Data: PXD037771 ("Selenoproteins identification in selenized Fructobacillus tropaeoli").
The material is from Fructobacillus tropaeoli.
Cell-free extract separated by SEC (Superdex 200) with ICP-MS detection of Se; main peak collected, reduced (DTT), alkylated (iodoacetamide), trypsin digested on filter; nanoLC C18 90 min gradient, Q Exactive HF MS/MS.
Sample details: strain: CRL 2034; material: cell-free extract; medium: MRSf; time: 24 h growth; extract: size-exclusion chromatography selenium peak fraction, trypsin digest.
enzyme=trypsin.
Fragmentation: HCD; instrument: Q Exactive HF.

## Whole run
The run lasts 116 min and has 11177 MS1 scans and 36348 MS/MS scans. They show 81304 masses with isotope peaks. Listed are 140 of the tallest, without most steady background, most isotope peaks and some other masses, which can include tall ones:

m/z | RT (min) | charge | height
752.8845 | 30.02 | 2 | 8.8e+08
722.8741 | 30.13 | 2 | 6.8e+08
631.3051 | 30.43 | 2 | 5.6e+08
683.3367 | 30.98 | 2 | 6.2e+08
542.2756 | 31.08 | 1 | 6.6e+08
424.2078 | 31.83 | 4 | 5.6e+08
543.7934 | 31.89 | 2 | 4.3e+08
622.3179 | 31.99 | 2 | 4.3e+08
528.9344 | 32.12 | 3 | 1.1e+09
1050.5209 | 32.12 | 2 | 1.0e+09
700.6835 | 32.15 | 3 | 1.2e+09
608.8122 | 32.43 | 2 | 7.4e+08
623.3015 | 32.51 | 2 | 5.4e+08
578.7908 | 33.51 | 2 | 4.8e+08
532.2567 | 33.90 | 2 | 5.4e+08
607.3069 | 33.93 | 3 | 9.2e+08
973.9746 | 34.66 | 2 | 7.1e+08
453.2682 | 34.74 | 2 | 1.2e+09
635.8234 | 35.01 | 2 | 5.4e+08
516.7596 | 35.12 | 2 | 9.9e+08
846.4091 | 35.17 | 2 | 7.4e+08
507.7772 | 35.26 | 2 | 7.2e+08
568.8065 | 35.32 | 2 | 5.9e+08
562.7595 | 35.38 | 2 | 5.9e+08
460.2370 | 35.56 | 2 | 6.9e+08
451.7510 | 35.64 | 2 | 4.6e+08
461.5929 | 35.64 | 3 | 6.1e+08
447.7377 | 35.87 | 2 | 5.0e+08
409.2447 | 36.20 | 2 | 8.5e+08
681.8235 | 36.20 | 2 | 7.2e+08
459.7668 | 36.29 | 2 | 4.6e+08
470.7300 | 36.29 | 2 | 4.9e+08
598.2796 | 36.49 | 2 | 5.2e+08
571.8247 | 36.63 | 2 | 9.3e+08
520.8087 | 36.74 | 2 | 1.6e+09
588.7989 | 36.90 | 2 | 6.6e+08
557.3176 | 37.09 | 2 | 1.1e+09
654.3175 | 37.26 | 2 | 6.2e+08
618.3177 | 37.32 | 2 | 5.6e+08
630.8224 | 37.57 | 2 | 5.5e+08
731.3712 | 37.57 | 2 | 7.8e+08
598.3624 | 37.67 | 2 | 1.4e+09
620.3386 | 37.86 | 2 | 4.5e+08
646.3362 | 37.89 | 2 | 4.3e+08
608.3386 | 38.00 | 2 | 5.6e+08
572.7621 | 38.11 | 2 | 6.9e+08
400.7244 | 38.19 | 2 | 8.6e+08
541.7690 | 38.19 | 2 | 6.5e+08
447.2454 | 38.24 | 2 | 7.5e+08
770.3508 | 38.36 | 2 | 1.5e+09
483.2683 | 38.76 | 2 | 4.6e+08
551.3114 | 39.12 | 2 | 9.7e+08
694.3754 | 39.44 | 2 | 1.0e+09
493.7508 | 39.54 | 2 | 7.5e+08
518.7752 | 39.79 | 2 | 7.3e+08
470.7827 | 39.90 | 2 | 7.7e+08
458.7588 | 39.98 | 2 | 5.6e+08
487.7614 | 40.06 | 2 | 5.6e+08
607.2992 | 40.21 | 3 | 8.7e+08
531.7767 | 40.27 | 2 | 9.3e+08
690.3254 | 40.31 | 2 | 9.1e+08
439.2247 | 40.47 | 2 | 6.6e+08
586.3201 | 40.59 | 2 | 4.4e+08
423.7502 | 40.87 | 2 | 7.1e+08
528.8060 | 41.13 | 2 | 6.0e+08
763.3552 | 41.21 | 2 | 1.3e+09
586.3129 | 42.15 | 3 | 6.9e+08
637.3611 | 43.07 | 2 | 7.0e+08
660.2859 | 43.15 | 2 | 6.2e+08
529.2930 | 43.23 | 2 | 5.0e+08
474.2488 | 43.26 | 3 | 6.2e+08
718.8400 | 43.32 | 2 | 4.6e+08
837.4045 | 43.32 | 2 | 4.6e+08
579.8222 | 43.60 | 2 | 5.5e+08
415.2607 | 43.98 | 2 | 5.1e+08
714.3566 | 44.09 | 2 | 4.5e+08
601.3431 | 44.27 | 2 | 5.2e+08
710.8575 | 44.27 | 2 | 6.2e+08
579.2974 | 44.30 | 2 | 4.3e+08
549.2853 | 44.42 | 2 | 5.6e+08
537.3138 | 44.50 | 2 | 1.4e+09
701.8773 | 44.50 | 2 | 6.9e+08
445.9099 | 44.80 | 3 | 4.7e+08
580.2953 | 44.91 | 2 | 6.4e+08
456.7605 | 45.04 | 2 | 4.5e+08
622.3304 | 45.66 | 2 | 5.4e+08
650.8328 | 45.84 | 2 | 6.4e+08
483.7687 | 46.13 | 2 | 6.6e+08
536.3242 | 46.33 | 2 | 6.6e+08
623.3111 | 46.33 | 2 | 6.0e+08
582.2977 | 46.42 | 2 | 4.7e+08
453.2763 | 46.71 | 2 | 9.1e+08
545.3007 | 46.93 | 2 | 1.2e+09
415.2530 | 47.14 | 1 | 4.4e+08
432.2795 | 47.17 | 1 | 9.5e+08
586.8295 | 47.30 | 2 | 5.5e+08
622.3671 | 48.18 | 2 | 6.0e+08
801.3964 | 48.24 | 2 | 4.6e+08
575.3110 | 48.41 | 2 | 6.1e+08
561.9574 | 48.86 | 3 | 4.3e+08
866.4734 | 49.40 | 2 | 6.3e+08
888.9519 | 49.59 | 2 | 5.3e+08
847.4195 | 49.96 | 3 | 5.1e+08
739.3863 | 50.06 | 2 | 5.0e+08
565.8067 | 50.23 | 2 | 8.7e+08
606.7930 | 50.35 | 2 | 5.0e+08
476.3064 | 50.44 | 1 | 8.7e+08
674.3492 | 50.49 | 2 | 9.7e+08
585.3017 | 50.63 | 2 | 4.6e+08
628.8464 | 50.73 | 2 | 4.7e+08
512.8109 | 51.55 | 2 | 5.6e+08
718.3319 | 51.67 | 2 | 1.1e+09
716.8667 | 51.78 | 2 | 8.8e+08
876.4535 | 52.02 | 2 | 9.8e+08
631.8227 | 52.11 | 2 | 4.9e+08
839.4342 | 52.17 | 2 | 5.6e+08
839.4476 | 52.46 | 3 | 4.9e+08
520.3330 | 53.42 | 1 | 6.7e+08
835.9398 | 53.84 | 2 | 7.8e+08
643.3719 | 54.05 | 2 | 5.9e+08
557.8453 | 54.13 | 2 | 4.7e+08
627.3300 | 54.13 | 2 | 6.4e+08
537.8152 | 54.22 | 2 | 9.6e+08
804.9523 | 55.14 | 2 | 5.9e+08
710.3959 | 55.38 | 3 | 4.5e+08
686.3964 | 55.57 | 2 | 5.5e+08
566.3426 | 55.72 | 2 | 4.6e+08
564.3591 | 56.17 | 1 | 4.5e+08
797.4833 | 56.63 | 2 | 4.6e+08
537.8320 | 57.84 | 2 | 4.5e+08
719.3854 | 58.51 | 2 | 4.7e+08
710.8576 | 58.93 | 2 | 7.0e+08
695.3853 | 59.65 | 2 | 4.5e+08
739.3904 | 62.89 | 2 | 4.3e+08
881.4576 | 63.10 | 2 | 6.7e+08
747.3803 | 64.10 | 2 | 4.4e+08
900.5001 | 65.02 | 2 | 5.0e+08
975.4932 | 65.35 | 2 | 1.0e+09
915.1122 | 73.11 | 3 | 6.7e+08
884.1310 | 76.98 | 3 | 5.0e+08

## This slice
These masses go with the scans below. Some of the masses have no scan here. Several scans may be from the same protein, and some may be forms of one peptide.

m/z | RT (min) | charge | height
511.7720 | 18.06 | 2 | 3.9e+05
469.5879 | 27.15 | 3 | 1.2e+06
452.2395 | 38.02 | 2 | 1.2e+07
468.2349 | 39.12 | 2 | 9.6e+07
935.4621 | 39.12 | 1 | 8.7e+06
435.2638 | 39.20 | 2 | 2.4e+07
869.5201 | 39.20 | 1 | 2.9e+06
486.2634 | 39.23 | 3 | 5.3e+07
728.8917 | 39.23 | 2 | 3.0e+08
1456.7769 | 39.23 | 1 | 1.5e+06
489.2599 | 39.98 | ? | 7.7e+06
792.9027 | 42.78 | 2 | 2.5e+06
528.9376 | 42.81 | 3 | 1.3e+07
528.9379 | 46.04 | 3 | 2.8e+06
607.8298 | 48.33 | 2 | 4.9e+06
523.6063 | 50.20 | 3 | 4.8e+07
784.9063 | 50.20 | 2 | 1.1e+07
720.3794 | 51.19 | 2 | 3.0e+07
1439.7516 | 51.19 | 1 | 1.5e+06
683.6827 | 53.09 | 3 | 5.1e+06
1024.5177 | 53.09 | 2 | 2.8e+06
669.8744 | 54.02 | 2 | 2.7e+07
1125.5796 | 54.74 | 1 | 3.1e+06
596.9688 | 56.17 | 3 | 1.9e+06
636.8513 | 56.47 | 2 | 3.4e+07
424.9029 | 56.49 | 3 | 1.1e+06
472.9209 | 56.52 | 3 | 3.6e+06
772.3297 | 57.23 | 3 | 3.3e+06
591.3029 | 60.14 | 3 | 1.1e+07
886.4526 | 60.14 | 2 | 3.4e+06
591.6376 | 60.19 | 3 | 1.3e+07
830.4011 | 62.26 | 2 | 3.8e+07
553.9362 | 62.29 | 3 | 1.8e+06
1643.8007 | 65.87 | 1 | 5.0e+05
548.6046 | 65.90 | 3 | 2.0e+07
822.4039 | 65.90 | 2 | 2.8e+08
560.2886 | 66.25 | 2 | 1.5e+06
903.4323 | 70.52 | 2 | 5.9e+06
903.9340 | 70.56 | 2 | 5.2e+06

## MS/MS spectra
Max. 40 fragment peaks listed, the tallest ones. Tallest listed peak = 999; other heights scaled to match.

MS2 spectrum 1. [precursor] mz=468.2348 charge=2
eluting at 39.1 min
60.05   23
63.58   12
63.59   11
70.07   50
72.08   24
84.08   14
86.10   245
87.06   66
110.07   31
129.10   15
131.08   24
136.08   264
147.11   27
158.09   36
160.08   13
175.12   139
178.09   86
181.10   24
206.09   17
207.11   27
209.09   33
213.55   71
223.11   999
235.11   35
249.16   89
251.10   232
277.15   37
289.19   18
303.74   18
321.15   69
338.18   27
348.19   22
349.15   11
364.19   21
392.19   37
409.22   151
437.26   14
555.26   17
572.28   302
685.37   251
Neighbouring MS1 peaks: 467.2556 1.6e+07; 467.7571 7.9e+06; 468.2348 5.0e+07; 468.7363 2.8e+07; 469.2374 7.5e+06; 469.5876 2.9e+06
Sequence: SYLYAYR
P(correct): 99%
Peak identities:
60.05   23 a1
63.58   12 ?
63.59   11 ?
70.07   50 ?
72.08   24 ?
84.08   14 ?
86.10   245 imm L/I
87.06   66 ?
110.07   31 ?
129.10   15 ?
131.08   24 ?
136.08   264 imm Y
147.11   27 ?
158.09   36 y1-NH3
160.08   13 ?
175.12   139 y1
178.09   86 ?
181.10   24 ?
206.09   17 ?
207.11   27 int. YA-CO
209.09   33 ?
213.55   71 ?
223.11   999 a2
235.11   35 int. YA
249.16   89 int. YL-CO
251.10   232 b2
277.15   37 int. YL
289.19   18 ?
303.74   18 ?
321.15   69 y2-NH3
338.18   27 y2
348.19   22 int. LYA
349.15   11 ?
364.19   21 b3
392.19   37 y3-NH3
409.22   151 y3
437.26   14 ?
555.26   17 y4-NH3
572.28   302 y4
685.37   251 y5

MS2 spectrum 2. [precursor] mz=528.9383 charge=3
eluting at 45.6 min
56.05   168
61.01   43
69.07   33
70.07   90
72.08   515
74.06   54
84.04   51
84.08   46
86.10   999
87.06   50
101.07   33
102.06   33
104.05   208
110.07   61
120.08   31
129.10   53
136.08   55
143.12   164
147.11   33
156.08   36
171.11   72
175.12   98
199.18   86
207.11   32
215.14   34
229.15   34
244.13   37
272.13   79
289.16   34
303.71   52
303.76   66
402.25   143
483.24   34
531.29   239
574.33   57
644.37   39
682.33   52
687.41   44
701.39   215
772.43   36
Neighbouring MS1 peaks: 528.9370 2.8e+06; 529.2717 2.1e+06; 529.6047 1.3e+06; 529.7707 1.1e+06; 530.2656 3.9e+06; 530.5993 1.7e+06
Sequence: LM(ox)HGLNMAGIELNR
P(correct): 85%
Next best: LMHGLNM(ox)AGIELNR (prob. 15%)
Peak identities, assuming the first:
56.05   168 ?
61.01   43 ?
69.07   33 ?
70.07   90 ?
72.08   515 ?
74.06   54 ?
84.04   51 imm E-H2O
84.08   46 ?
86.10   999 imm L/I
87.06   50 imm N
101.07   33 ?
102.06   33 imm E
104.05   208 imm M
110.07   61 imm H
120.08   31 ?
129.10   53 ?
136.08   55 ?
143.12   164 int. GL-CO
147.11   33 ?
156.08   36 ?
171.11   72 int. GL
175.12   98 y1
199.18   86 ?
207.11   32 ?
215.14   34 ?
229.15   34 ?
244.13   37 ?
272.13   79 ?
289.16   34 y2
303.71   52 ?
303.76   66 ?
402.25   143 y3
483.24   34 ?
531.29   239 y4
574.33   57 ?
644.37   39 y5
682.33   52 b6
687.41   44 ?
701.39   215 y6
772.43   36 y7

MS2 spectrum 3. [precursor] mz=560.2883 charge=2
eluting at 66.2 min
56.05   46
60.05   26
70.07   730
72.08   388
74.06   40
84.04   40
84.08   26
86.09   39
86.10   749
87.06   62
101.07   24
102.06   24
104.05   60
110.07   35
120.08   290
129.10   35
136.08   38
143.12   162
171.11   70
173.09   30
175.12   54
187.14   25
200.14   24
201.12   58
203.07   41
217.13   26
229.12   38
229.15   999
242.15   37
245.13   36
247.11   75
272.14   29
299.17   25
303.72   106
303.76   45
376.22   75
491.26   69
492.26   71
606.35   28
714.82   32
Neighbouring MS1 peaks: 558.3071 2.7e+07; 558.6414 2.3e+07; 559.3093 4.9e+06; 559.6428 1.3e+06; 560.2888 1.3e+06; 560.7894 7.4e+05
Sequence: unknown

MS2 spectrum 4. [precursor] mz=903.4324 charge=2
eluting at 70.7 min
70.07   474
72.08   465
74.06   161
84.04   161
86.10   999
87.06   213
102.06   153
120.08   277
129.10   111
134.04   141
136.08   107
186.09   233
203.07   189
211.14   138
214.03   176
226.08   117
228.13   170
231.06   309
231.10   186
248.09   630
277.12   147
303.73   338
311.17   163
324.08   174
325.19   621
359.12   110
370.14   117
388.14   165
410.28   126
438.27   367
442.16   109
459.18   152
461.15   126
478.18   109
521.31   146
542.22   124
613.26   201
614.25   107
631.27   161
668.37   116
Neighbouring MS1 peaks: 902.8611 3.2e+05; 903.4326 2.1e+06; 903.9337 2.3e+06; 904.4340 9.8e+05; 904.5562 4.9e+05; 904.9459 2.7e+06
Sequence: SDGQATAIFPLNLTEND
P(correct): 90%
Peak identities:
70.07   474 imm P
72.08   465 ?
74.06   161 imm T
84.04   161 imm E-H2O
86.10   999 imm L/I
87.06   213 imm N
102.06   153 imm E
120.08   277 imm F
129.10   111 ?
134.04   141 y1
136.08   107 ?
186.09   233 int. GQ
203.07   189 b2
211.14   138 int. PL
214.03   176 ?
226.08   117 ?
228.13   170 int. LN
231.06   309 y2-NH3
231.10   186 int. TE
248.09   630 y2
277.12   147 ?
303.73   338 ?
311.17   163 ?
324.08   174 ?
325.19   621 int. PLN
359.12   110 y3-H2O
370.14   117 b4-H2O
388.14   165 b4
410.28   126 ?
438.27   367 int. PLNL
442.16   109 b5-NH3
459.18   152 b5
461.15   126 y4-NH3
478.18   109 y4
521.31   146 ?
542.22   124 b6-H2O
613.26   201 b7-H2O
614.25   107 ?
631.27   161 b7
668.37   116 ?

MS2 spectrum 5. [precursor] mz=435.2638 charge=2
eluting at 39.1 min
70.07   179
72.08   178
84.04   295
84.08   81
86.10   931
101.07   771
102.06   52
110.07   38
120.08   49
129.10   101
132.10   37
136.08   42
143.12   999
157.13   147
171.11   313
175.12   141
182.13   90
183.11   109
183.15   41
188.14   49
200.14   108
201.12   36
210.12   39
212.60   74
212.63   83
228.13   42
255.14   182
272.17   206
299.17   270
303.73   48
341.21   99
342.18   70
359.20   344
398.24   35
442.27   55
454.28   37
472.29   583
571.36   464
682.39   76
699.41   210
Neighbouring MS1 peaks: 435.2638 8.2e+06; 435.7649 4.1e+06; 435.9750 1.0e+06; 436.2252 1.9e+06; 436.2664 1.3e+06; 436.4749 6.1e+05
Sequence: GLQVLSPR
P(correct): 99%
Peak identities:
70.07   179 imm P
72.08   178 imm V
84.04   295 imm Q-NH3
84.08   81 ?
86.10   931 imm L/I
101.07   771 imm Q
102.06   52 ?
110.07   38 ?
120.08   49 ?
129.10   101 ?
132.10   37 ?
136.08   42 ?
143.12   999 a2
157.13   147 ?
171.11   313 b2
175.12   141 y1
182.13   90 ?
183.11   109 int. LS-H2O
183.15   41 ?
188.14   49 ?
200.14   108 ?
201.12   36 int. LS
210.12   39 ?
212.60   74 ?
212.63   83 ?
228.13   42 y4-NH3^2+
255.14   182 y2-NH3
272.17   206 y2
299.17   270 b3
303.73   48 ?
341.21   99 y6-H2O^2+
342.18   70 y3-NH3
359.20   344 y3
398.24   35 b4
442.27   55 ?
454.28   37 y4-H2O
472.29   583 y4
571.36   464 y5
682.39   76 y6-NH3
699.41   210 y6

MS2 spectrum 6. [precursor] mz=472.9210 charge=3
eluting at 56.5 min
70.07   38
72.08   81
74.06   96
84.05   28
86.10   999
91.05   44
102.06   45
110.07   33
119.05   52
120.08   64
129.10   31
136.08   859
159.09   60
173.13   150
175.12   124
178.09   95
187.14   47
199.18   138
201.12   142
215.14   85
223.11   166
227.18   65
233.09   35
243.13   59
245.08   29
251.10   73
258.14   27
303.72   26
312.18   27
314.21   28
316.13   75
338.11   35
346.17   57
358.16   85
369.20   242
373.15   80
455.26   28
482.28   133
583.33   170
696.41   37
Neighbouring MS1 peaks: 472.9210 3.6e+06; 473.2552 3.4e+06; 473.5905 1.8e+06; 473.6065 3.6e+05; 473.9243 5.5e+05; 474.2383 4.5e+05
Sequence: YSLLEDITLGHR
P(correct): 99%
Peak identities:
70.07   38 ?
72.08   81 ?
74.06   96 imm T
84.05   28 imm E-H2O
86.10   999 imm L/I
91.05   44 ?
102.06   45 imm E
110.07   33 imm H
119.05   52 ?
120.08   64 ?
129.10   31 ?
136.08   859 imm Y
159.09   60 ?
173.13   150 int. SL-CO
175.12   124 y1
178.09   95 ?
187.14   47 int. IT-CO
199.18   138 int. LL-CO
201.12   142 int. SL
215.14   85 int. IT
223.11   166 a2
227.18   65 int. LL
233.09   35 b2-H2O
243.13   59 int. LE
245.08   29 int. ED
251.10   73 b2
258.14   27 ?
303.72   26 ?
312.18   27 ?
314.21   28 int. SLL
316.13   75 ?
338.11   35 ?
346.17   57 b3-H2O
358.16   85 int. LED
369.20   242 y3
373.15   80 ?
455.26   28 ?
482.28   133 y4
583.33   170 y5
696.41   37 y6

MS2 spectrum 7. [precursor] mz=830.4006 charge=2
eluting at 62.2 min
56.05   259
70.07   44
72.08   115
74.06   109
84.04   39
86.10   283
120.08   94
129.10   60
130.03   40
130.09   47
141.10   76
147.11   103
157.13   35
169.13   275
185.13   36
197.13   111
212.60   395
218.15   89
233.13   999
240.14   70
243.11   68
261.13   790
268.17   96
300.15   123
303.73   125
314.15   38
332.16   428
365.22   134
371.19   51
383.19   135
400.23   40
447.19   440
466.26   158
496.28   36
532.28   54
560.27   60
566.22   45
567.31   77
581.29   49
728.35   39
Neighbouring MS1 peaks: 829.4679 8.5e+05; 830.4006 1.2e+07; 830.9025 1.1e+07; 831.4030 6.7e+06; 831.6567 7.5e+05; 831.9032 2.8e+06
Sequence: M(ox)LADLAVSDFDTFAK
P(correct): 99%
Peak identities:
56.05   259 ?
70.07   44 ?
72.08   115 imm V
74.06   109 imm T
84.04   39 ?
86.10   283 imm L/I
120.08   94 imm F
129.10   60 y1-H2O
130.03   40 ?
130.09   47 y1-NH3
141.10   76 ?
147.11   103 y1
157.13   35 int. LA-CO
169.13   275 ?
185.13   36 int. LA
197.13   111 b2-CH4SO
212.60   395 ?
218.15   89 y2
233.13   999 a2
240.14   70 ?
243.11   68 ?
261.13   790 b2
268.17   96 b3-CH4SO
300.15   123 int. LAD
303.73   125 ?
314.15   38 b3-H2O
332.16   428 b3
365.22   134 y3
371.19   51 int. ADLA
383.19   135 b4-CH4SO
400.23   40 ?
447.19   440 b4
466.26   158 y4
496.28   36 b5-CH4SO
532.28   54 a5
560.27   60 b5
566.22   45 ?
567.31   77 b6-CH4SO
581.29   49 y5
728.35   39 y6

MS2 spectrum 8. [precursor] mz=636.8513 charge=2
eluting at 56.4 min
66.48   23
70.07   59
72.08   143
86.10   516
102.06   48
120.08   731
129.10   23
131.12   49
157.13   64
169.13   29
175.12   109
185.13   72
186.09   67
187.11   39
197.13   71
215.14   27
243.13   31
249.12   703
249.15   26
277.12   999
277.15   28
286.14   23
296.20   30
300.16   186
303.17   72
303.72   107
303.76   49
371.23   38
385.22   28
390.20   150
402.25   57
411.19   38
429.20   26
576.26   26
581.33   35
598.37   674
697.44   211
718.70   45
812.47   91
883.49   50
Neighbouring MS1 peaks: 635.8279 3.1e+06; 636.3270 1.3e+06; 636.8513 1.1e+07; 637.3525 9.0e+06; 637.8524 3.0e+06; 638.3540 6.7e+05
Sequence: FELADVPVVGAR
P(correct): 99%
Peak identities:
66.48   23 ?
70.07   59 imm P
72.08   143 imm V
86.10   516 imm L/I
102.06   48 imm E
120.08   731 imm F
129.10   23 ?
131.12   49 ?
157.13   64 int. LA-CO
169.13   29 int. VP-CO
175.12   109 y1
185.13   72 int. LA
186.09   67 ?
187.11   39 ?
197.13   71 int. VP
215.14   27 int. EL-CO
243.13   31 int. EL
249.12   703 a2
249.15   26 ?
277.12   999 b2
277.15   28 ?
286.14   23 ?
296.20   30 int. VPV
300.16   186 int. LAD
303.17   72 y3
303.72   107 ?
303.76   49 ?
371.23   38 ?
385.22   28 y4-NH3
390.20   150 b3
402.25   57 y4
411.19   38 ?
429.20   26 int. ELAD
576.26   26 b5
581.33   35 y6-NH3
598.37   674 y6
697.44   211 y7
718.70   45 ?
812.47   91 y8
883.49   50 y9

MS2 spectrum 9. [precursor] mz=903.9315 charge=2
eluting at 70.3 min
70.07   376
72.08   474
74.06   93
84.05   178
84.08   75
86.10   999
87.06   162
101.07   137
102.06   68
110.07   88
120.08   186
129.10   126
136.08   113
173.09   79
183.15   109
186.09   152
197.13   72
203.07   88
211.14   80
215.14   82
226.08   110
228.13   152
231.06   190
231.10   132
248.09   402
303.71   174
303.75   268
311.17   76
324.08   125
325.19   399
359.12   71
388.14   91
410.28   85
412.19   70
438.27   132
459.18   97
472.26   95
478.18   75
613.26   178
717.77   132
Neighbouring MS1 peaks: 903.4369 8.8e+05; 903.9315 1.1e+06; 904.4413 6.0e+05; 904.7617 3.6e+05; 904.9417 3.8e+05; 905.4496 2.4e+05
Sequence: SDGQATAIFPLNLTEND picked at isotope +1
P(correct): 70%
Peak identities:
70.07   376 imm P
72.08   474 ?
74.06   93 imm T
84.05   178 imm E-H2O
84.08   75 ?
86.10   999 imm L/I
87.06   162 imm N
101.07   137 imm Q
102.06   68 imm E
110.07   88 ?
120.08   186 imm F
129.10   126 ?
136.08   113 ?
173.09   79 int. AT
183.15   109 int. PL-CO
186.09   152 int. GQ
197.13   72 int. LT-H2O
203.07   88 b2
211.14   80 int. PL
215.14   82 int. LT
226.08   110 ?
228.13   152 int. LN
231.06   190 y2-NH3
231.10   132 int. TE
248.09   402 y2
303.71   174 ?
303.75   268 ?
311.17   76 ?
324.08   125 ?
325.19   399 int. PLN
359.12   71 y3-H2O
388.14   91 b4
410.28   85 ?
412.19   70 ?
438.27   132 int. PLNL
459.18   97 b5
472.26   95 int. FPLN
478.18   75 y4
613.26   178 b7-H2O
717.77   132 ?

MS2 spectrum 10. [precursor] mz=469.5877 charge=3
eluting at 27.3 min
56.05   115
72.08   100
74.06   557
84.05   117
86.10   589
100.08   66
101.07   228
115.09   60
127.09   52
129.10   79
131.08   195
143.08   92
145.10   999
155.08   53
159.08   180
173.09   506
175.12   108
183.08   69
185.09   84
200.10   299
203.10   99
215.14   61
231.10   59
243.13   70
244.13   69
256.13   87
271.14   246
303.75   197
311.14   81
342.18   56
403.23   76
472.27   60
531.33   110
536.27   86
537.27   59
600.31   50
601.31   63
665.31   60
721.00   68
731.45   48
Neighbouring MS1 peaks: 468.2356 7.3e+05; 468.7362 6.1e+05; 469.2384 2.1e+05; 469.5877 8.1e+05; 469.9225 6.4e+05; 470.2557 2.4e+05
Sequence: TAATTETTVKVER
P(correct): 99%
Peak identities:
56.05   115 ?
72.08   100 imm V
74.06   557 a1
84.05   117 imm E-H2O
86.10   589 ?
100.08   66 ?
101.07   228 ?
115.09   60 int. AA-CO
127.09   52 ?
129.10   79 ?
131.08   195 ?
143.08   92 int. AA
145.10   999 a2
155.08   53 b2-H2O
159.08   180 ?
173.09   506 b2
175.12   108 y1
183.08   69 ?
185.09   84 int. TT-H2O
200.10   299 ?
203.10   99 int. TT
215.14   61 ?
231.10   59 int. TE
243.13   70 ?
244.13   69 b3
256.13   87 ?
271.14   246 ?
303.75   197 ?
311.14   81 ?
342.18   56 ?
403.23   76 y3
472.27   60 y8-H2O^2+
531.33   110 y4
536.27   86 ?
537.27   59 ?
600.31   50 ?
601.31   63 ?
665.31   60 ?
721.00   68 ?
731.45   48 y6

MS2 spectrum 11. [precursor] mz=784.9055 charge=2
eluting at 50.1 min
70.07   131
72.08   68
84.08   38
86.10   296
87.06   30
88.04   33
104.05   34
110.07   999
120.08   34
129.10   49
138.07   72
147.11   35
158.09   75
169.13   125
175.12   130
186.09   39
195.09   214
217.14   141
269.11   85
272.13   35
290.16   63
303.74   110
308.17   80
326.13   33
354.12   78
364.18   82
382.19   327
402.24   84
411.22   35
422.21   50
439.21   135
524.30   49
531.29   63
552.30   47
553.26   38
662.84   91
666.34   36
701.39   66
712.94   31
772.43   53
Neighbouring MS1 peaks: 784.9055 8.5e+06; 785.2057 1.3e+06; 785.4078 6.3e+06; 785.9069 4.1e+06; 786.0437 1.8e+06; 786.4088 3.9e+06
Relative to scan 2, the neutral mass is about 16.00 Da lighter. The peaks in common include that scan's y1, y3, y4, y6 and y7. Shifted by that mass: that scan's b6 to 666.34.
Sequence: LMHGLNMAGIELNR
P(correct): 99%
Peak identities:
70.07   131 ?
72.08   68 ?
84.08   38 ?
86.10   296 imm L/I
87.06   30 imm N
88.04   33 ?
104.05   34 imm M
110.07   999 imm H
120.08   34 ?
129.10   49 ?
138.07   72 ?
147.11   35 ?
158.09   75 y1-NH3
169.13   125 ?
175.12   130 y1
186.09   39 ?
195.09   214 int. HG
217.14   141 a2
269.11   85 int. MH
272.13   35 y2-NH3
290.16   63 ?
303.74   110 ?
308.17   80 int. HGL
326.13   33 int. MHG
354.12   78 ?
364.18   82 b3-H2O
382.19   327 b3
402.24   84 y3
411.22   35 a4
422.21   50 int. HGLN
439.21   135 b4
524.30   49 a5
531.29   63 y4
552.30   47 b5
553.26   38 ?
662.84   91 y12^2+
666.34   36 b6
701.39   66 y6
712.94   31 ?
772.43   53 y7

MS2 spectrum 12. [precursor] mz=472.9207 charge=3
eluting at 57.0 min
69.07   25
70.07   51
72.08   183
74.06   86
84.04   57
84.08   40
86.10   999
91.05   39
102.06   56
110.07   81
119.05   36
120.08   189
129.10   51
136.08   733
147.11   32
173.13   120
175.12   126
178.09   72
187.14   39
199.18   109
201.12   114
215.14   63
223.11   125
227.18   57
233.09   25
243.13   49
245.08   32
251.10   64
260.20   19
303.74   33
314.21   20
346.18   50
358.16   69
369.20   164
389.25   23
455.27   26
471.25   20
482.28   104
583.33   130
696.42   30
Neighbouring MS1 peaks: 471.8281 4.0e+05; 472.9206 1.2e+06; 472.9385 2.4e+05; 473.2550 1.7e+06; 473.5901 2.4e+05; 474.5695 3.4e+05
The same precursor as scan 6 and at about the same time. Recurring here: scan 6's b2, y1, y3, y4, y5 and y6.
Sequence: YSLLEDITLGHR
P(correct): 99%
Peak identities:
69.07   25 ?
70.07   51 ?
72.08   183 ?
74.06   86 imm T
84.04   57 imm E-H2O
84.08   40 ?
86.10   999 imm L/I
91.05   39 ?
102.06   56 imm E
110.07   81 imm H
119.05   36 ?
120.08   189 ?
129.10   51 ?
136.08   733 imm Y
147.11   32 ?
173.13   120 int. SL-CO
175.12   126 y1
178.09   72 ?
187.14   39 int. IT-CO
199.18   109 int. LL-CO
201.12   114 int. SL
215.14   63 int. IT
223.11   125 a2
227.18   57 int. LL
233.09   25 b2-H2O
243.13   49 int. LE
245.08   32 int. ED
251.10   64 b2
260.20   19 ?
303.74   33 ?
314.21   20 int. SLL
346.18   50 b3-H2O
358.16   69 int. LED
369.20   164 y3
389.25   23 ?
455.27   26 ?
471.25   20 int. LLED
482.28   104 y4
583.33   130 y5
696.42   30 y6

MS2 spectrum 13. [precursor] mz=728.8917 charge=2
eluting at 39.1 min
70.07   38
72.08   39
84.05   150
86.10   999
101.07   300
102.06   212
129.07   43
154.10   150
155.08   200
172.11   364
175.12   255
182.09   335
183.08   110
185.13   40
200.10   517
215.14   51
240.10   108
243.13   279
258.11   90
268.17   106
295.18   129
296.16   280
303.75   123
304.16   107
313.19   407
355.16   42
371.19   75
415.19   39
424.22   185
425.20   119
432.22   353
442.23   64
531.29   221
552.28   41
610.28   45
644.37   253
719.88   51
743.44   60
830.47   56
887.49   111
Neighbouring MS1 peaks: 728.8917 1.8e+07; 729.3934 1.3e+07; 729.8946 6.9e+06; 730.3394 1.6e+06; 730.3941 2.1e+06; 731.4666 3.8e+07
Sequence: QALEQGSVLVQER
P(correct): 99%
Peak identities:
70.07   38 ?
72.08   39 imm V
84.05   150 imm E-H2O
86.10   999 imm L/I
101.07   300 a1
102.06   212 imm E
129.07   43 ?
154.10   150 ?
155.08   200 ?
172.11   364 a2
175.12   255 y1
182.09   335 b2-H2O
183.08   110 b2-NH3
185.13   40 int. AL
200.10   517 b2
215.14   51 int. LE-CO
240.10   108 int. EQ-H2O
243.13   279 int. LE
258.11   90 int. EQ
268.17   106 ?
295.18   129 b3-H2O
296.16   280 b3-NH3
303.75   123 ?
304.16   107 y2
313.19   407 b3
355.16   42 ?
371.19   75 int. LEQ
415.19   39 y3-NH3
424.22   185 b4-H2O
425.20   119 b4-NH3
432.22   353 y3
442.23   64 b4
531.29   221 y4
552.28   41 b5-H2O
610.28   45 b6-NH3
644.37   253 y5
719.88   51 parent-H2O^2+
743.44   60 y6
830.47   56 y7
887.49   111 y8

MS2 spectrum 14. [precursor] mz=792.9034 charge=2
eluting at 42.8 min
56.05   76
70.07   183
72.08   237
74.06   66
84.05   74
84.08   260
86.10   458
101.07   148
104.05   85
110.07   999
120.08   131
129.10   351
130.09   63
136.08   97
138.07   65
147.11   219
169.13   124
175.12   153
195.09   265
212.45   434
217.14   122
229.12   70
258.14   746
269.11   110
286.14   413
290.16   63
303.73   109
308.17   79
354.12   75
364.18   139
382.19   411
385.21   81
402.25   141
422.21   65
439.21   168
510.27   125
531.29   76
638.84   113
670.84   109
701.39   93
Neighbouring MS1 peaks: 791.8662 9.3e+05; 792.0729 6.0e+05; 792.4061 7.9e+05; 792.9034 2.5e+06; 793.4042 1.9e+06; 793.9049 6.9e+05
Same neutral mass as scan 2, at another charge, but 3 min earlier. A modification may sit on another residue here, which would move the fragments between the two sites. Shared peaks include that scan's y1, y3, y4 and y6.
Sequence: LMHGLNM(ox)AGIELNR
P(correct): 99%
Peak identities:
56.05   76 ?
70.07   183 ?
72.08   237 ?
74.06   66 ?
84.05   74 imm E-H2O
84.08   260 ?
86.10   458 imm L/I
101.07   148 ?
104.05   85 imm M
110.07   999 imm H
120.08   131 ?
129.10   351 ?
130.09   63 ?
136.08   97 ?
138.07   65 ?
147.11   219 ?
169.13   124 ?
175.12   153 y1
195.09   265 ?
212.45   434 ?
217.14   122 a2
229.12   70 ?
258.14   746 ?
269.11   110 ?
286.14   413 ?
290.16   63 ?
303.73   109 ?
308.17   79 int. HGL
354.12   75 ?
364.18   139 b3-H2O
382.19   411 b3
385.21   81 ?
402.25   141 y3
422.21   65 int. HGLN
439.21   168 b4
510.27   125 ?
531.29   76 y4
638.84   113 y12-CH4SO^2+
670.84   109 y12^2+
701.39   93 y6

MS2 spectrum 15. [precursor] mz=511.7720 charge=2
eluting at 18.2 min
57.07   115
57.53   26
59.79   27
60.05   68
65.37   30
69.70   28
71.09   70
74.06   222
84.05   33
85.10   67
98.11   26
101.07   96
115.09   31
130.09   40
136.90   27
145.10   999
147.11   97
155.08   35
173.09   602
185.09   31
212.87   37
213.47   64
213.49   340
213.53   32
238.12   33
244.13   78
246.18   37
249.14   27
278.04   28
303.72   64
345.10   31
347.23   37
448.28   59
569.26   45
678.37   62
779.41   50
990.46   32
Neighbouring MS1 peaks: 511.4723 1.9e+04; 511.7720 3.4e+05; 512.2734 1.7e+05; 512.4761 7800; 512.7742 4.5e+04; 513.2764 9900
Compared with scan 10, this peptide measures about 384.21 Da lighter. The peaks in common include scan 10's b2 and b3. Moved by the same mass: that scan's y4 to 147.11 (y1 here).
Sequence: TAATTETTVK
P(correct): 99%
Peak identities:
57.07   115 ?
57.53   26 ?
59.79   27 ?
60.05   68 ?
65.37   30 ?
69.70   28 ?
71.09   70 ?
74.06   222 a1
84.05   33 imm E-H2O
85.10   67 ?
98.11   26 ?
101.07   96 ?
115.09   31 ?
130.09   40 y1-NH3
136.90   27 ?
145.10   999 a2
147.11   97 y1
155.08   35 b2-H2O
173.09   602 b2
185.09   31 ?
212.87   37 ?
213.47   64 ?
213.49   340 ?
213.53   32 ?
238.12   33 ?
244.13   78 b3
246.18   37 y2
249.14   27 ?
278.04   28 ?
303.72   64 ?
345.10   31 ?
347.23   37 y3
448.28   59 y4
569.26   45 ?
678.37   62 y6
779.41   50 y7
990.46   32 ?

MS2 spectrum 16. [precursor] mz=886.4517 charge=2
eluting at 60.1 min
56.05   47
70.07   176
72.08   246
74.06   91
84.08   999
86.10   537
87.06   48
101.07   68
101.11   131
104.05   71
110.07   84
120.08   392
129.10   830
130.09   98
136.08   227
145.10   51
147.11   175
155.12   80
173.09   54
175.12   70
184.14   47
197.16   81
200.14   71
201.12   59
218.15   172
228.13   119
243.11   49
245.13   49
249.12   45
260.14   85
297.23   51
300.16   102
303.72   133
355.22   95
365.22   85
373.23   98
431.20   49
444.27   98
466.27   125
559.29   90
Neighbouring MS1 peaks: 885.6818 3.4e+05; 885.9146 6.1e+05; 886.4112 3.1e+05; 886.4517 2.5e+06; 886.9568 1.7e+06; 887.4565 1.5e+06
Against scan 7, this peptide measures about 112.10 Da heavier. The peaks in common include scan 7's y1, y2, y3 and y4. Moved by the same mass: scan 7's b2 to 373.23 (b3 here), b3 to 444.27 (b4 here), b4 to 559.29 (b5 here).
Sequence: KMLADLAVSDFDTFAK
P(correct): 99%
Peak identities:
56.05   47 ?
70.07   176 ?
72.08   246 imm V
74.06   91 imm T
84.08   999 imm K-NH3
86.10   537 imm L/I
87.06   48 ?
101.07   68 ?
101.11   131 a1
104.05   71 imm M
110.07   84 ?
120.08   392 imm F
129.10   830 y1-H2O
130.09   98 y1-NH3
136.08   227 ?
145.10   51 ?
147.11   175 y1
155.12   80 ?
173.09   54 ?
175.12   70 ?
184.14   47 ?
197.16   81 ?
200.14   71 y2-H2O
201.12   59 y2-NH3
218.15   172 y2
228.13   119 ?
243.11   49 b2-NH3
245.13   49 int. ML
249.12   45 int. TF
260.14   85 b2
297.23   51 ?
300.16   102 int. LAD
303.72   133 ?
355.22   95 b3-H2O
365.22   85 y3
373.23   98 b3
431.20   49 int. MLAD
444.27   98 b4
466.27   125 y4
559.29   90 b5

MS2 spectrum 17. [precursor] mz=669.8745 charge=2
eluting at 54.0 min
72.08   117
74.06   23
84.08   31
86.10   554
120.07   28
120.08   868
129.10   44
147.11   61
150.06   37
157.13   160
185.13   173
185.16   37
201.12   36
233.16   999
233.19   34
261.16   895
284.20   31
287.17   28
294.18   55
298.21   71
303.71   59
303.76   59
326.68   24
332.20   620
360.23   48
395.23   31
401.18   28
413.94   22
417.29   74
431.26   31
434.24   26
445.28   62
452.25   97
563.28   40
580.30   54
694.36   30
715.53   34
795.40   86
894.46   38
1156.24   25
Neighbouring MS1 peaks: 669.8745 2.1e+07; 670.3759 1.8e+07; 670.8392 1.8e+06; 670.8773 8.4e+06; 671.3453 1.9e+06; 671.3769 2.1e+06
Sequence: FLALVTNQGTFK
P(correct): 99%
Peak identities:
72.08   117 imm V
74.06   23 imm T
84.08   31 imm K-NH3
86.10   554 imm L/I
120.07   28 ?
120.08   868 imm F
129.10   44 y1-H2O
147.11   61 y1
150.06   37 ?
157.13   160 int. LA-CO
185.13   173 int. LA
185.16   37 ?
201.12   36 int. VT
233.16   999 a2
233.19   34 ?
261.16   895 b2
284.20   31 int. ALV
287.17   28 ?
294.18   55 y2
298.21   71 int. LAL
303.71   59 ?
303.76   59 ?
326.68   24 ?
332.20   620 b3
360.23   48 ?
395.23   31 y3
401.18   28 int. TNQG
413.94   22 ?
417.29   74 a4
431.26   31 ?
434.24   26 y4-H2O
445.28   62 b4
452.25   97 y4
563.28   40 y5-NH3
580.30   54 y5
694.36   30 y6
715.53   34 ?
795.40   86 y7
894.46   38 ?
1156.24   25 ?

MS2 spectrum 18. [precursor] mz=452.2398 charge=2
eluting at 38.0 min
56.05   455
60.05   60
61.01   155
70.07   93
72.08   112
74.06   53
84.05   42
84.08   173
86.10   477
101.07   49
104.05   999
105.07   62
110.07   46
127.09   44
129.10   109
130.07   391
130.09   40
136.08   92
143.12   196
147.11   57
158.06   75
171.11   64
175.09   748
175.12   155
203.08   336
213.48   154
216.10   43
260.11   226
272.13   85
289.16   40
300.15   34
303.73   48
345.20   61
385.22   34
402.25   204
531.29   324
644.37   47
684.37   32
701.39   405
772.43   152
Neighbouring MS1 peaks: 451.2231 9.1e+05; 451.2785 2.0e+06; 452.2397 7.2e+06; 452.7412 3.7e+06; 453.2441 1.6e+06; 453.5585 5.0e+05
Against scan 11, the neutral mass is about 665.33 Da lighter. Shared peaks include that scan's y1, y3, y4, y6 and y7.
Sequence: MAGIELNR
P(correct): 99%
Peak identities:
56.05   455 ?
60.05   60 ?
61.01   155 ?
70.07   93 ?
72.08   112 ?
74.06   53 ?
84.05   42 imm E-H2O
84.08   173 ?
86.10   477 imm L/I
101.07   49 ?
104.05   999 imm M
105.07   62 ?
110.07   46 ?
127.09   44 ?
129.10   109 ?
130.07   391 ?
130.09   40 ?
136.08   92 ?
143.12   196 int. GI-CO
147.11   57 ?
158.06   75 ?
171.11   64 int. GI
175.09   748 a2
175.12   155 y1
203.08   336 b2
213.48   154 ?
216.10   43 ?
260.11   226 b3
272.13   85 y2-NH3
289.16   40 y2
300.15   34 int. GIE
303.73   48 ?
345.20   61 ?
385.22   34 y3-NH3
402.25   204 y3
531.29   324 y4
644.37   47 y5
684.37   32 y6-NH3
701.39   405 y6
772.43   152 y7

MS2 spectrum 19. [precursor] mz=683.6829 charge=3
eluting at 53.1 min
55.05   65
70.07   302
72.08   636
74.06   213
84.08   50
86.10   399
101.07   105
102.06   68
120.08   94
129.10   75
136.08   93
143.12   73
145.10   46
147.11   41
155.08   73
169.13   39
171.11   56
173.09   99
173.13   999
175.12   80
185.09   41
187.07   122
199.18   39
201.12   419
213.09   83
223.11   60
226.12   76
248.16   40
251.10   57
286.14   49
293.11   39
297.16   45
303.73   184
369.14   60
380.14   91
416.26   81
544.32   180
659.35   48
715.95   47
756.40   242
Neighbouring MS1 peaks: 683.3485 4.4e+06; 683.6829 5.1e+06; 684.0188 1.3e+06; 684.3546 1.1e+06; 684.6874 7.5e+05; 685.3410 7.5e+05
Sequence: TVSYEIAAATAVDPN(deam)QGALR picked at isotope +1
P(correct): 30%
Peak identities:
55.05   65 ?
70.07   302 imm P
72.08   636 imm V
74.06   213 a1
84.08   50 ?
86.10   399 imm L/I
101.07   105 imm Q
102.06   68 imm E
120.08   94 ?
129.10   75 ?
136.08   93 imm Y
143.12   73 int. AV-CO
145.10   46 int. AT-CO
147.11   41 ?
155.08   73 int. AT-H2O
169.13   39 ?
171.11   56 int. AV
173.09   99 int. AT
173.13   999 a2
175.12   80 y1
185.09   41 int. DP-CO
187.07   122 ?
199.18   39 ?
201.12   419 b2
213.09   83 int. DP
223.11   60 int. SY-CO
226.12   76 ?
248.16   40 ?
251.10   57 int. SY
286.14   49 int. AVD
293.11   39 int. YE
297.16   45 ?
303.73   184 ?
369.14   60 ?
380.14   91 int. SYE
416.26   81 y4
544.32   180 y5
659.35   48 y6
715.95   47 ?
756.40   242 y7

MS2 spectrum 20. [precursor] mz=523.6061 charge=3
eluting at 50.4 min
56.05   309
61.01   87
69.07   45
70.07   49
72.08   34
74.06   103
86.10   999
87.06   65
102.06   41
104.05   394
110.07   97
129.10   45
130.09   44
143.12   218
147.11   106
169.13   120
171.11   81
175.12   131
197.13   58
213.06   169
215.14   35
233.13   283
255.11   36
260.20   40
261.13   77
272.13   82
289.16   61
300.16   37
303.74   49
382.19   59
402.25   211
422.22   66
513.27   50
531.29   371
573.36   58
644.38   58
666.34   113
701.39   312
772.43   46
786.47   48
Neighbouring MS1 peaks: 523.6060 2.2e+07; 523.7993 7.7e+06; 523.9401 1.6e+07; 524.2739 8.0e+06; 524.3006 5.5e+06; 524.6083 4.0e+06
The same neutral mass as scan 11, in a different charge state and at about the same time. The peaks in common include scan 11's b3, b6, y1, y3, y4, y6 and y7.
Sequence: LMHGLNMAGIELNR
P(correct): 99%
Peak identities:
56.05   309 ?
61.01   87 ?
69.07   45 ?
70.07   49 ?
72.08   34 ?
74.06   103 ?
86.10   999 imm L/I
87.06   65 imm N
102.06   41 imm E
104.05   394 imm M
110.07   97 imm H
129.10   45 ?
130.09   44 ?
143.12   218 int. GL-CO
147.11   106 ?
169.13   120 ?
171.11   81 int. GL
175.12   131 y1
197.13   58 ?
213.06   169 ?
215.14   35 ?
233.13   283 ?
255.11   36 ?
260.20   40 ?
261.13   77 ?
272.13   82 y2-NH3
289.16   61 y2
300.16   37 int. GIE
303.74   49 ?
382.19   59 b3
402.25   211 y3
422.22   66 int. HGLN
513.27   50 y4-H2O
531.29   371 y4
573.36   58 ?
644.38   58 y5
666.34   113 b6
701.39   312 y6
772.43   46 y7
786.47   48 ?

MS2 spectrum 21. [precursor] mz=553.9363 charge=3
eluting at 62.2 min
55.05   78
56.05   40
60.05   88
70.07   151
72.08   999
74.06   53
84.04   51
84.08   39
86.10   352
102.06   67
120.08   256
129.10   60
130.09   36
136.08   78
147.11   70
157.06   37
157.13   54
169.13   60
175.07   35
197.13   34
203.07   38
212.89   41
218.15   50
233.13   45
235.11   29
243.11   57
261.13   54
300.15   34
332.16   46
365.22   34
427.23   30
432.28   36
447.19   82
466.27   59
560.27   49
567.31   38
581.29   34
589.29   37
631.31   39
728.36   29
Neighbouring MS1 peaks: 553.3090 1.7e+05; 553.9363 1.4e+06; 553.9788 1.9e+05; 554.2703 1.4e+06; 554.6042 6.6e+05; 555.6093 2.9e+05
The same neutral mass as scan 7, in a different charge state and at about the same time. The peaks in common include scan 7's b4, b5, y1, y2, y3, y4, y5 and y6.
Sequence: M(ox)LADLAVSDFDTFAK
P(correct): 99%
Peak identities:
55.05   78 ?
56.05   40 ?
60.05   88 imm S
70.07   151 ?
72.08   999 imm V
74.06   53 y1^2+
84.04   51 ?
84.08   39 imm K-NH3
86.10   352 imm L/I
102.06   67 ?
120.08   256 imm F
129.10   60 y1-H2O
130.09   36 y1-NH3
136.08   78 ?
147.11   70 y1
157.06   37 ?
157.13   54 ?
169.13   60 ?
175.07   35 int. SD-CO
197.13   34 b2-CH4SO
203.07   38 int. SD
212.89   41 ?
218.15   50 y2
233.13   45 a2
235.11   29 ?
243.11   57 ?
261.13   54 b2
300.15   34 int. LAD
332.16   46 b3
365.22   34 y3
427.23   30 ?
432.28   36 ?
447.19   82 b4
466.27   59 y4
560.27   49 b5
567.31   38 b6-CH4SO
581.29   34 y5
589.29   37 ?
631.31   39 b6
728.36   29 y6

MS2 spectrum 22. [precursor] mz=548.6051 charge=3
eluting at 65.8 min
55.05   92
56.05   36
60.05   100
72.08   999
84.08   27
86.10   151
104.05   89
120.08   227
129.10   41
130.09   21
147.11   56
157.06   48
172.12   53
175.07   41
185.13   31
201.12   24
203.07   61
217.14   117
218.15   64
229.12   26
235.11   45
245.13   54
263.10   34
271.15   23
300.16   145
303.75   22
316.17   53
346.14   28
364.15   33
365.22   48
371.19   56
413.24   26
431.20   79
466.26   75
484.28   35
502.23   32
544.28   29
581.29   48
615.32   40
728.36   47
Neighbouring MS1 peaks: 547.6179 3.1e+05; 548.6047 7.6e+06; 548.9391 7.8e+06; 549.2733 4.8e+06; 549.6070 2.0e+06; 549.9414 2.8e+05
Compared with scan 7, this peptide measures about 15.99 Da lighter. Shared peaks include scan 7's y1, y2, y3, y4, y5 and y6. Moved by the same mass: scan 7's b2 to 245.13, b3 to 316.17, b4 to 431.20, b5 to 544.28.
Sequence: MLADLAVSDFDTFAK
P(correct): 99%
Peak identities:
55.05   92 ?
56.05   36 ?
60.05   100 imm S
72.08   999 imm V
84.08   27 imm K-NH3
86.10   151 imm L/I
104.05   89 imm M
120.08   227 imm F
129.10   41 y1-H2O
130.09   21 y1-NH3
147.11   56 y1
157.06   48 ?
172.12   53 ?
175.07   41 int. SD-CO
185.13   31 int. LA
201.12   24 y2-NH3
203.07   61 int. SD
217.14   117 a2
218.15   64 y2
229.12   26 int. DL
235.11   45 int. DF-CO
245.13   54 b2
263.10   34 int. DF
271.15   23 ?
300.16   145 int. LAD
303.75   22 ?
316.17   53 b3
346.14   28 int. FDT-H2O
364.15   33 int. FDT
365.22   48 y3
371.19   56 int. ADLA
413.24   26 int. LADL
431.20   79 b4
466.26   75 y4
484.28   35 ?
502.23   32 ?
544.28   29 b5
581.29   48 y5
615.32   40 b6
728.36   47 y6

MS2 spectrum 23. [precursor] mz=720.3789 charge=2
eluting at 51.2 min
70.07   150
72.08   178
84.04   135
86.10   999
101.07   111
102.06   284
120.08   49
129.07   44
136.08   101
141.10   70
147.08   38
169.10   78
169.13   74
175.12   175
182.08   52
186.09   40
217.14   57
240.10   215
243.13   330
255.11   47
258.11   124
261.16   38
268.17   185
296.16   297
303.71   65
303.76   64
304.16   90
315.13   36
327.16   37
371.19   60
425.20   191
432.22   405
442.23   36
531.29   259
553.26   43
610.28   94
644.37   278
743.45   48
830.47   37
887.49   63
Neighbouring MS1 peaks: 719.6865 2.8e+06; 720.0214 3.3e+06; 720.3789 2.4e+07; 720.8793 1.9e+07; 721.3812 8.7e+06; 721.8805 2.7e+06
Compared with scan 13, this peptide measures about 17.03 Da lighter. Shared peaks include that scan's y1, y2, y3, y4, y5, y6, y7 and y8. Moved by the same mass: scan 13's b3 to 296.16, b4 to 425.20.
Sequence: (pyro)-QALEQGSVLVQER
P(correct): 99%
Peak identities:
70.07   150 ?
72.08   178 imm V
84.04   135 a1
86.10   999 imm L/I
101.07   111 imm Q
102.06   284 imm E
120.08   49 ?
129.07   44 ?
136.08   101 ?
141.10   70 ?
147.08   38 ?
169.10   78 ?
169.13   74 ?
175.12   175 y1
182.08   52 ?
186.09   40 int. QG
217.14   57 ?
240.10   215 int. EQ-H2O
243.13   330 int. LE
255.11   47 ?
258.11   124 int. EQ
261.16   38 ?
268.17   185 a3
296.16   297 b3
303.71   65 ?
303.76   64 ?
304.16   90 y2
315.13   36 int. EQG
327.16   37 ?
371.19   60 int. LEQ
425.20   191 b4
432.22   405 y3
442.23   36 int. ALEQ
531.29   259 y4
553.26   43 b5
610.28   94 b6
644.37   278 y5
743.45   48 y6
830.47   37 y7
887.49   63 y8

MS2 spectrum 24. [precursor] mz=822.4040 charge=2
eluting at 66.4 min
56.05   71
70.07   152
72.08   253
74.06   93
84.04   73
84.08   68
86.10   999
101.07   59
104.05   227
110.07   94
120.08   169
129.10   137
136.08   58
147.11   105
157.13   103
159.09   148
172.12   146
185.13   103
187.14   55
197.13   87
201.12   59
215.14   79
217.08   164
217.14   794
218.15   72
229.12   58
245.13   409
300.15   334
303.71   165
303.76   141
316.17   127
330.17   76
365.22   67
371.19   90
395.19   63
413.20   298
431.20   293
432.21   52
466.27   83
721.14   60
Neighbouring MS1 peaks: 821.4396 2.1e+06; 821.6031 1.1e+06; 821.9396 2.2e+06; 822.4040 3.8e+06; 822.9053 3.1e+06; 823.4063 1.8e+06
The same neutral mass as scan 22, at another charge. The peaks in common include that scan's b2, b3, b4, y1, y2, y3 and y4.
Sequence: MLADLAVSDFDTFAK
P(correct): 99%
Peak identities:
56.05   71 ?
70.07   152 ?
72.08   253 imm V
74.06   93 imm T
84.04   73 ?
84.08   68 imm K-NH3
86.10   999 imm L/I
101.07   59 ?
104.05   227 imm M
110.07   94 ?
120.08   169 imm F
129.10   137 y1-H2O
136.08   58 ?
147.11   105 y1
157.13   103 int. LA-CO
159.09   148 ?
172.12   146 ?
185.13   103 int. LA
187.14   55 ?
197.13   87 ?
201.12   59 y2-NH3
215.14   79 ?
217.08   164 int. DT
217.14   794 a2
218.15   72 y2
229.12   58 int. DL
245.13   409 b2
300.15   334 int. LAD
303.71   165 ?
303.76   141 ?
316.17   127 b3
330.17   76 ?
365.22   67 y3
371.19   90 int. ADLA
395.19   63 ?
413.20   298 ?
431.20   293 b4
432.21   52 ?
466.27   83 y4
721.14   60 ?

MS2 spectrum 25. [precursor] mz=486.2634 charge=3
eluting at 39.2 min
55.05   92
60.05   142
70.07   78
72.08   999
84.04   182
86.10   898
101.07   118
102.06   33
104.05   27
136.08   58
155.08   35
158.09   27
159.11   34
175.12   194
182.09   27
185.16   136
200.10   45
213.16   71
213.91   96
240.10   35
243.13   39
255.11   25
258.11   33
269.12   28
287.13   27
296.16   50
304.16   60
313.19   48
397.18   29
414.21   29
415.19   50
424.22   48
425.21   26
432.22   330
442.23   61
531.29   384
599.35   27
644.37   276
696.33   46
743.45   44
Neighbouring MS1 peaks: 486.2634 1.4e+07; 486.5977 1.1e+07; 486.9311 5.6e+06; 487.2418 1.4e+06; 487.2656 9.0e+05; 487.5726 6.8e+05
Same neutral mass as scan 13, at another charge and at about the same time. Recurring here: that scan's b3, b4, y1, y2, y3, y4, y5 and y6.
Sequence: QALEQGSVLVQER
P(correct): 99%
Peak identities:
55.05   92 ?
60.05   142 imm S
70.07   78 ?
72.08   999 imm V
84.04   182 imm E-H2O
86.10   898 imm L/I
101.07   118 a1
102.06   33 imm E
104.05   27 ?
136.08   58 ?
155.08   35 ?
158.09   27 y1-NH3
159.11   34 ?
175.12   194 y1
182.09   27 b2-H2O
185.16   136 int. VL-CO
200.10   45 b2
213.16   71 int. VL
213.91   96 ?
240.10   35 int. EQ-H2O
243.13   39 int. LE
255.11   25 ?
258.11   33 int. EQ
269.12   28 ?
287.13   27 y2-NH3
296.16   50 b3-NH3
304.16   60 y2
313.19   48 b3
397.18   29 ?
414.21   29 y3-H2O
415.19   50 y3-NH3
424.22   48 b4-H2O
425.21   26 b4-NH3
432.22   330 y3
442.23   61 b4
531.29   384 y4
599.35   27 ?
644.37   276 y5
696.33   46 b7-H2O
743.45   44 y6

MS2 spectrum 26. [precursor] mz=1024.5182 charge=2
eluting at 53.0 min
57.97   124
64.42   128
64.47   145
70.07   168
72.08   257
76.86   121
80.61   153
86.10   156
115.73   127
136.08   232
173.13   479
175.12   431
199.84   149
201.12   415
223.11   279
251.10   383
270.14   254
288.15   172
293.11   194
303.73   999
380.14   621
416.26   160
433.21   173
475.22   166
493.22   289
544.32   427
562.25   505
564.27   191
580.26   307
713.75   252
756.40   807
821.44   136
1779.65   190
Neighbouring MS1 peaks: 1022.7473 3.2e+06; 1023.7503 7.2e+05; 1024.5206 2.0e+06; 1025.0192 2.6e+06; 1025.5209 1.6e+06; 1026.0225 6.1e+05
Sequence: TVSYEIAAATAVDPN(deam)QGALR
P(correct): 70%
Peak identities:
57.97   124 ?
64.42   128 ?
64.47   145 ?
70.07   168 imm P
72.08   257 imm V
76.86   121 ?
80.61   153 ?
86.10   156 imm L/I
115.73   127 ?
136.08   232 imm Y
173.13   479 a2
175.12   431 y1
199.84   149 ?
201.12   415 b2
223.11   279 int. SY-CO
251.10   383 int. SY
270.14   254 b3-H2O
288.15   172 b3
293.11   194 int. YE
303.73   999 ?
380.14   621 int. SYE
416.26   160 y4
433.21   173 b4-H2O
475.22   166 ?
493.22   289 ?
544.32   427 y5
562.25   505 b5-H2O
564.27   191 ?
580.26   307 b5
713.75   252 ?
756.40   807 y7
821.44   136 ?
1779.65   190 ?

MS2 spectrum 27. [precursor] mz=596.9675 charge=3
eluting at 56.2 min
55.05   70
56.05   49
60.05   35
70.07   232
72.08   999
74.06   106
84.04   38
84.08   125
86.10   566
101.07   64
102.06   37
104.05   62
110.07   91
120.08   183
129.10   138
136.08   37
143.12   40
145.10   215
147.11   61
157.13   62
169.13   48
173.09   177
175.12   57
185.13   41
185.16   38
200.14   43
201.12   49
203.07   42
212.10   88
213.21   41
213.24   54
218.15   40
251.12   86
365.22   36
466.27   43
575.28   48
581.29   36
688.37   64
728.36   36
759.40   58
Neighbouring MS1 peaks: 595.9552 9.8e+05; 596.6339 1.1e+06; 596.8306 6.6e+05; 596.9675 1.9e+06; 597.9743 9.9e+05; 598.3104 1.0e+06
Sequence: KM(ox)LADLAVSDFDTFAK picked at isotope +1
P(correct): 99%
Peak identities:
55.05   70 ?
56.05   49 ?
60.05   35 imm S
70.07   232 ?
72.08   999 imm V
74.06   106 y1^2+
84.04   38 ?
84.08   125 imm K-NH3
86.10   566 imm L/I
101.07   64 ?
102.06   37 ?
104.05   62 imm M
110.07   91 ?
120.08   183 imm F
129.10   138 y1-H2O
136.08   37 ?
143.12   40 ?
145.10   215 ?
147.11   61 y1
157.13   62 int. LA-CO
169.13   48 ?
173.09   177 ?
175.12   57 ?
185.13   41 int. LA
185.16   38 ?
200.14   43 y2-H2O
201.12   49 y2-NH3
203.07   42 int. SD
212.10   88 ?
213.21   41 ?
213.24   54 ?
218.15   40 y2
251.12   86 ?
365.22   36 y3
466.27   43 y4
575.28   48 b5
581.29   36 y5
688.37   64 b6
728.36   36 y6
759.40   58 b7

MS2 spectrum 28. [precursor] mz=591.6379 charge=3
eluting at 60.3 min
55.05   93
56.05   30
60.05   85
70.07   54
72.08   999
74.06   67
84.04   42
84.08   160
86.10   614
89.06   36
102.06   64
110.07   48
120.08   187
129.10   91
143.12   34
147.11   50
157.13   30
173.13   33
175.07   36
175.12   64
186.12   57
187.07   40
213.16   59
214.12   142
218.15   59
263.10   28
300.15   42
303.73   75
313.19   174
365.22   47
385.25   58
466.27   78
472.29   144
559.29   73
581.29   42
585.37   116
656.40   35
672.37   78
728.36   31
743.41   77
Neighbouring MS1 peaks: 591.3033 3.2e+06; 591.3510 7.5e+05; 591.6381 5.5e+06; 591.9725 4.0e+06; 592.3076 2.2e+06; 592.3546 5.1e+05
Sequence: KMLADLAVSDFDTFAK picked at isotope +1
P(correct): 99%
Peak identities:
55.05   93 ?
56.05   30 ?
60.05   85 imm S
70.07   54 ?
72.08   999 imm V
74.06   67 y1^2+
84.04   42 ?
84.08   160 imm K-NH3
86.10   614 imm L/I
89.06   36 ?
102.06   64 ?
110.07   48 ?
120.08   187 imm F
129.10   91 y1-H2O
143.12   34 ?
147.11   50 y1
157.13   30 ?
173.13   33 ?
175.07   36 ?
175.12   64 ?
186.12   57 ?
187.07   40 int. AD
213.16   59 ?
214.12   142 ?
218.15   59 y2
263.10   28 int. DF
300.15   42 int. LAD
303.73   75 ?
313.19   174 ?
365.22   47 y3
385.25   58 ?
466.27   78 y4
472.29   144 ?
559.29   73 b5
581.29   42 y5
585.37   116 ?
656.40   35 ?
672.37   78 b6
728.36   31 y6
743.41   77 b7

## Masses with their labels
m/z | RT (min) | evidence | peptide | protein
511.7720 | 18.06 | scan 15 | TAATTETTVK | rplT
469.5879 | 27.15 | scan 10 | TAATTETTVKVER | rplT
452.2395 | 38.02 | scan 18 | MAGIELNR | rplT
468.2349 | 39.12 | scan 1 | SYLYAYR | rplT
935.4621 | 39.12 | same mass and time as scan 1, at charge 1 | SYLYAYR | rplT
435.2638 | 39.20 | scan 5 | GLQVLSPR | parC
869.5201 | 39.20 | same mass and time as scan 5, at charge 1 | GLQVLSPR | parC
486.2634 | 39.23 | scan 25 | QALEQGSVLVQER | rplT
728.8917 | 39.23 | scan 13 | QALEQGSVLVQER | rplT
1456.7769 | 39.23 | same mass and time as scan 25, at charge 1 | QALEQGSVLVQER | rplT
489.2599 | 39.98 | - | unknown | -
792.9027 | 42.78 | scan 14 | LMHGLNM(ox)AGIELNR | rplT
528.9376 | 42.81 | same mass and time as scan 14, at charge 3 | LMHGLNM(ox)AGIELNR | rplT
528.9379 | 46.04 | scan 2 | LM(ox)HGLNMAGIELNR (site uncertain) | rplT
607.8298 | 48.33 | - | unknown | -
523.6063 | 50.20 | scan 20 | LMHGLNMAGIELNR | rplT
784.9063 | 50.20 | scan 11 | LMHGLNMAGIELNR | rplT
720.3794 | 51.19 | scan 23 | (pyro)-QALEQGSVLVQER | rplT
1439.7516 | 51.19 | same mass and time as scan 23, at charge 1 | (pyro)-QALEQGSVLVQER | rplT
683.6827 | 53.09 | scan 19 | TVSYEIAAATAVDPN(deam)QGALR picked at isotope +1 (only a guess) | parC, if the peptide is right
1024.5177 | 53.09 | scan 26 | TVSYEIAAATAVDPN(deam)QGALR (uncertain) | parC, if the peptide is right
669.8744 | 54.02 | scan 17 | FLALVTNQGTFK | parC
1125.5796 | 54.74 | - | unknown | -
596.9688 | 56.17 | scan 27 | KM(ox)LADLAVSDFDTFAK picked at isotope +1 | rplT
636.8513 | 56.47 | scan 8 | FELADVPVVGAR | parC
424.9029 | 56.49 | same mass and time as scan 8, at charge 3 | FELADVPVVGAR | parC
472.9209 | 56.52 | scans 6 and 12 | YSLLEDITLGHR | parC
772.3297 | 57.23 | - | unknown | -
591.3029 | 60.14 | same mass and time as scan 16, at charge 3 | KMLADLAVSDFDTFAK | rplT
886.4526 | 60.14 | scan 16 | KMLADLAVSDFDTFAK | rplT
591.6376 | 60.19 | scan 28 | KMLADLAVSDFDTFAK picked at isotope +1 | rplT
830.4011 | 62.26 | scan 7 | M(ox)LADLAVSDFDTFAK | rplT
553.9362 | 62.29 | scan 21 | M(ox)LADLAVSDFDTFAK | rplT
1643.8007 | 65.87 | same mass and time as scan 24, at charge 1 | MLADLAVSDFDTFAK | rplT
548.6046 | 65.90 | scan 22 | MLADLAVSDFDTFAK | rplT
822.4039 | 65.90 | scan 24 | MLADLAVSDFDTFAK | rplT
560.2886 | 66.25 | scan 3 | unknown | -
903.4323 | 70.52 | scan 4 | SDGQATAIFPLNLTEND | parC
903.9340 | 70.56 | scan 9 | SDGQATAIFPLNLTEND picked at isotope +1 (uncertain) | parC, if the peptide is right

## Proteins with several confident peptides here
- Scans 1, 2, 7, 10, 11, 13, 14, 15, 16, 18, 20, 21, 22, 23, 24, 25, 27 and 28: 8 peptides of Large ribosomal subunit protein bL20 (rplT, A0A3F3H048). These scans cover residues 41-47, 78-107 and 114-139 of its 139 residues.
- Scans 4, 5, 6, 8, 12 and 17: 5 peptides of DNA topoisomerase 4 subunit A (parC, A0ABN9YJ13). These scans cover residues 668-679, 706-729, 733-740 and 794-810 of its 810 residues. Scans 9, 19 and 26 may belong here too.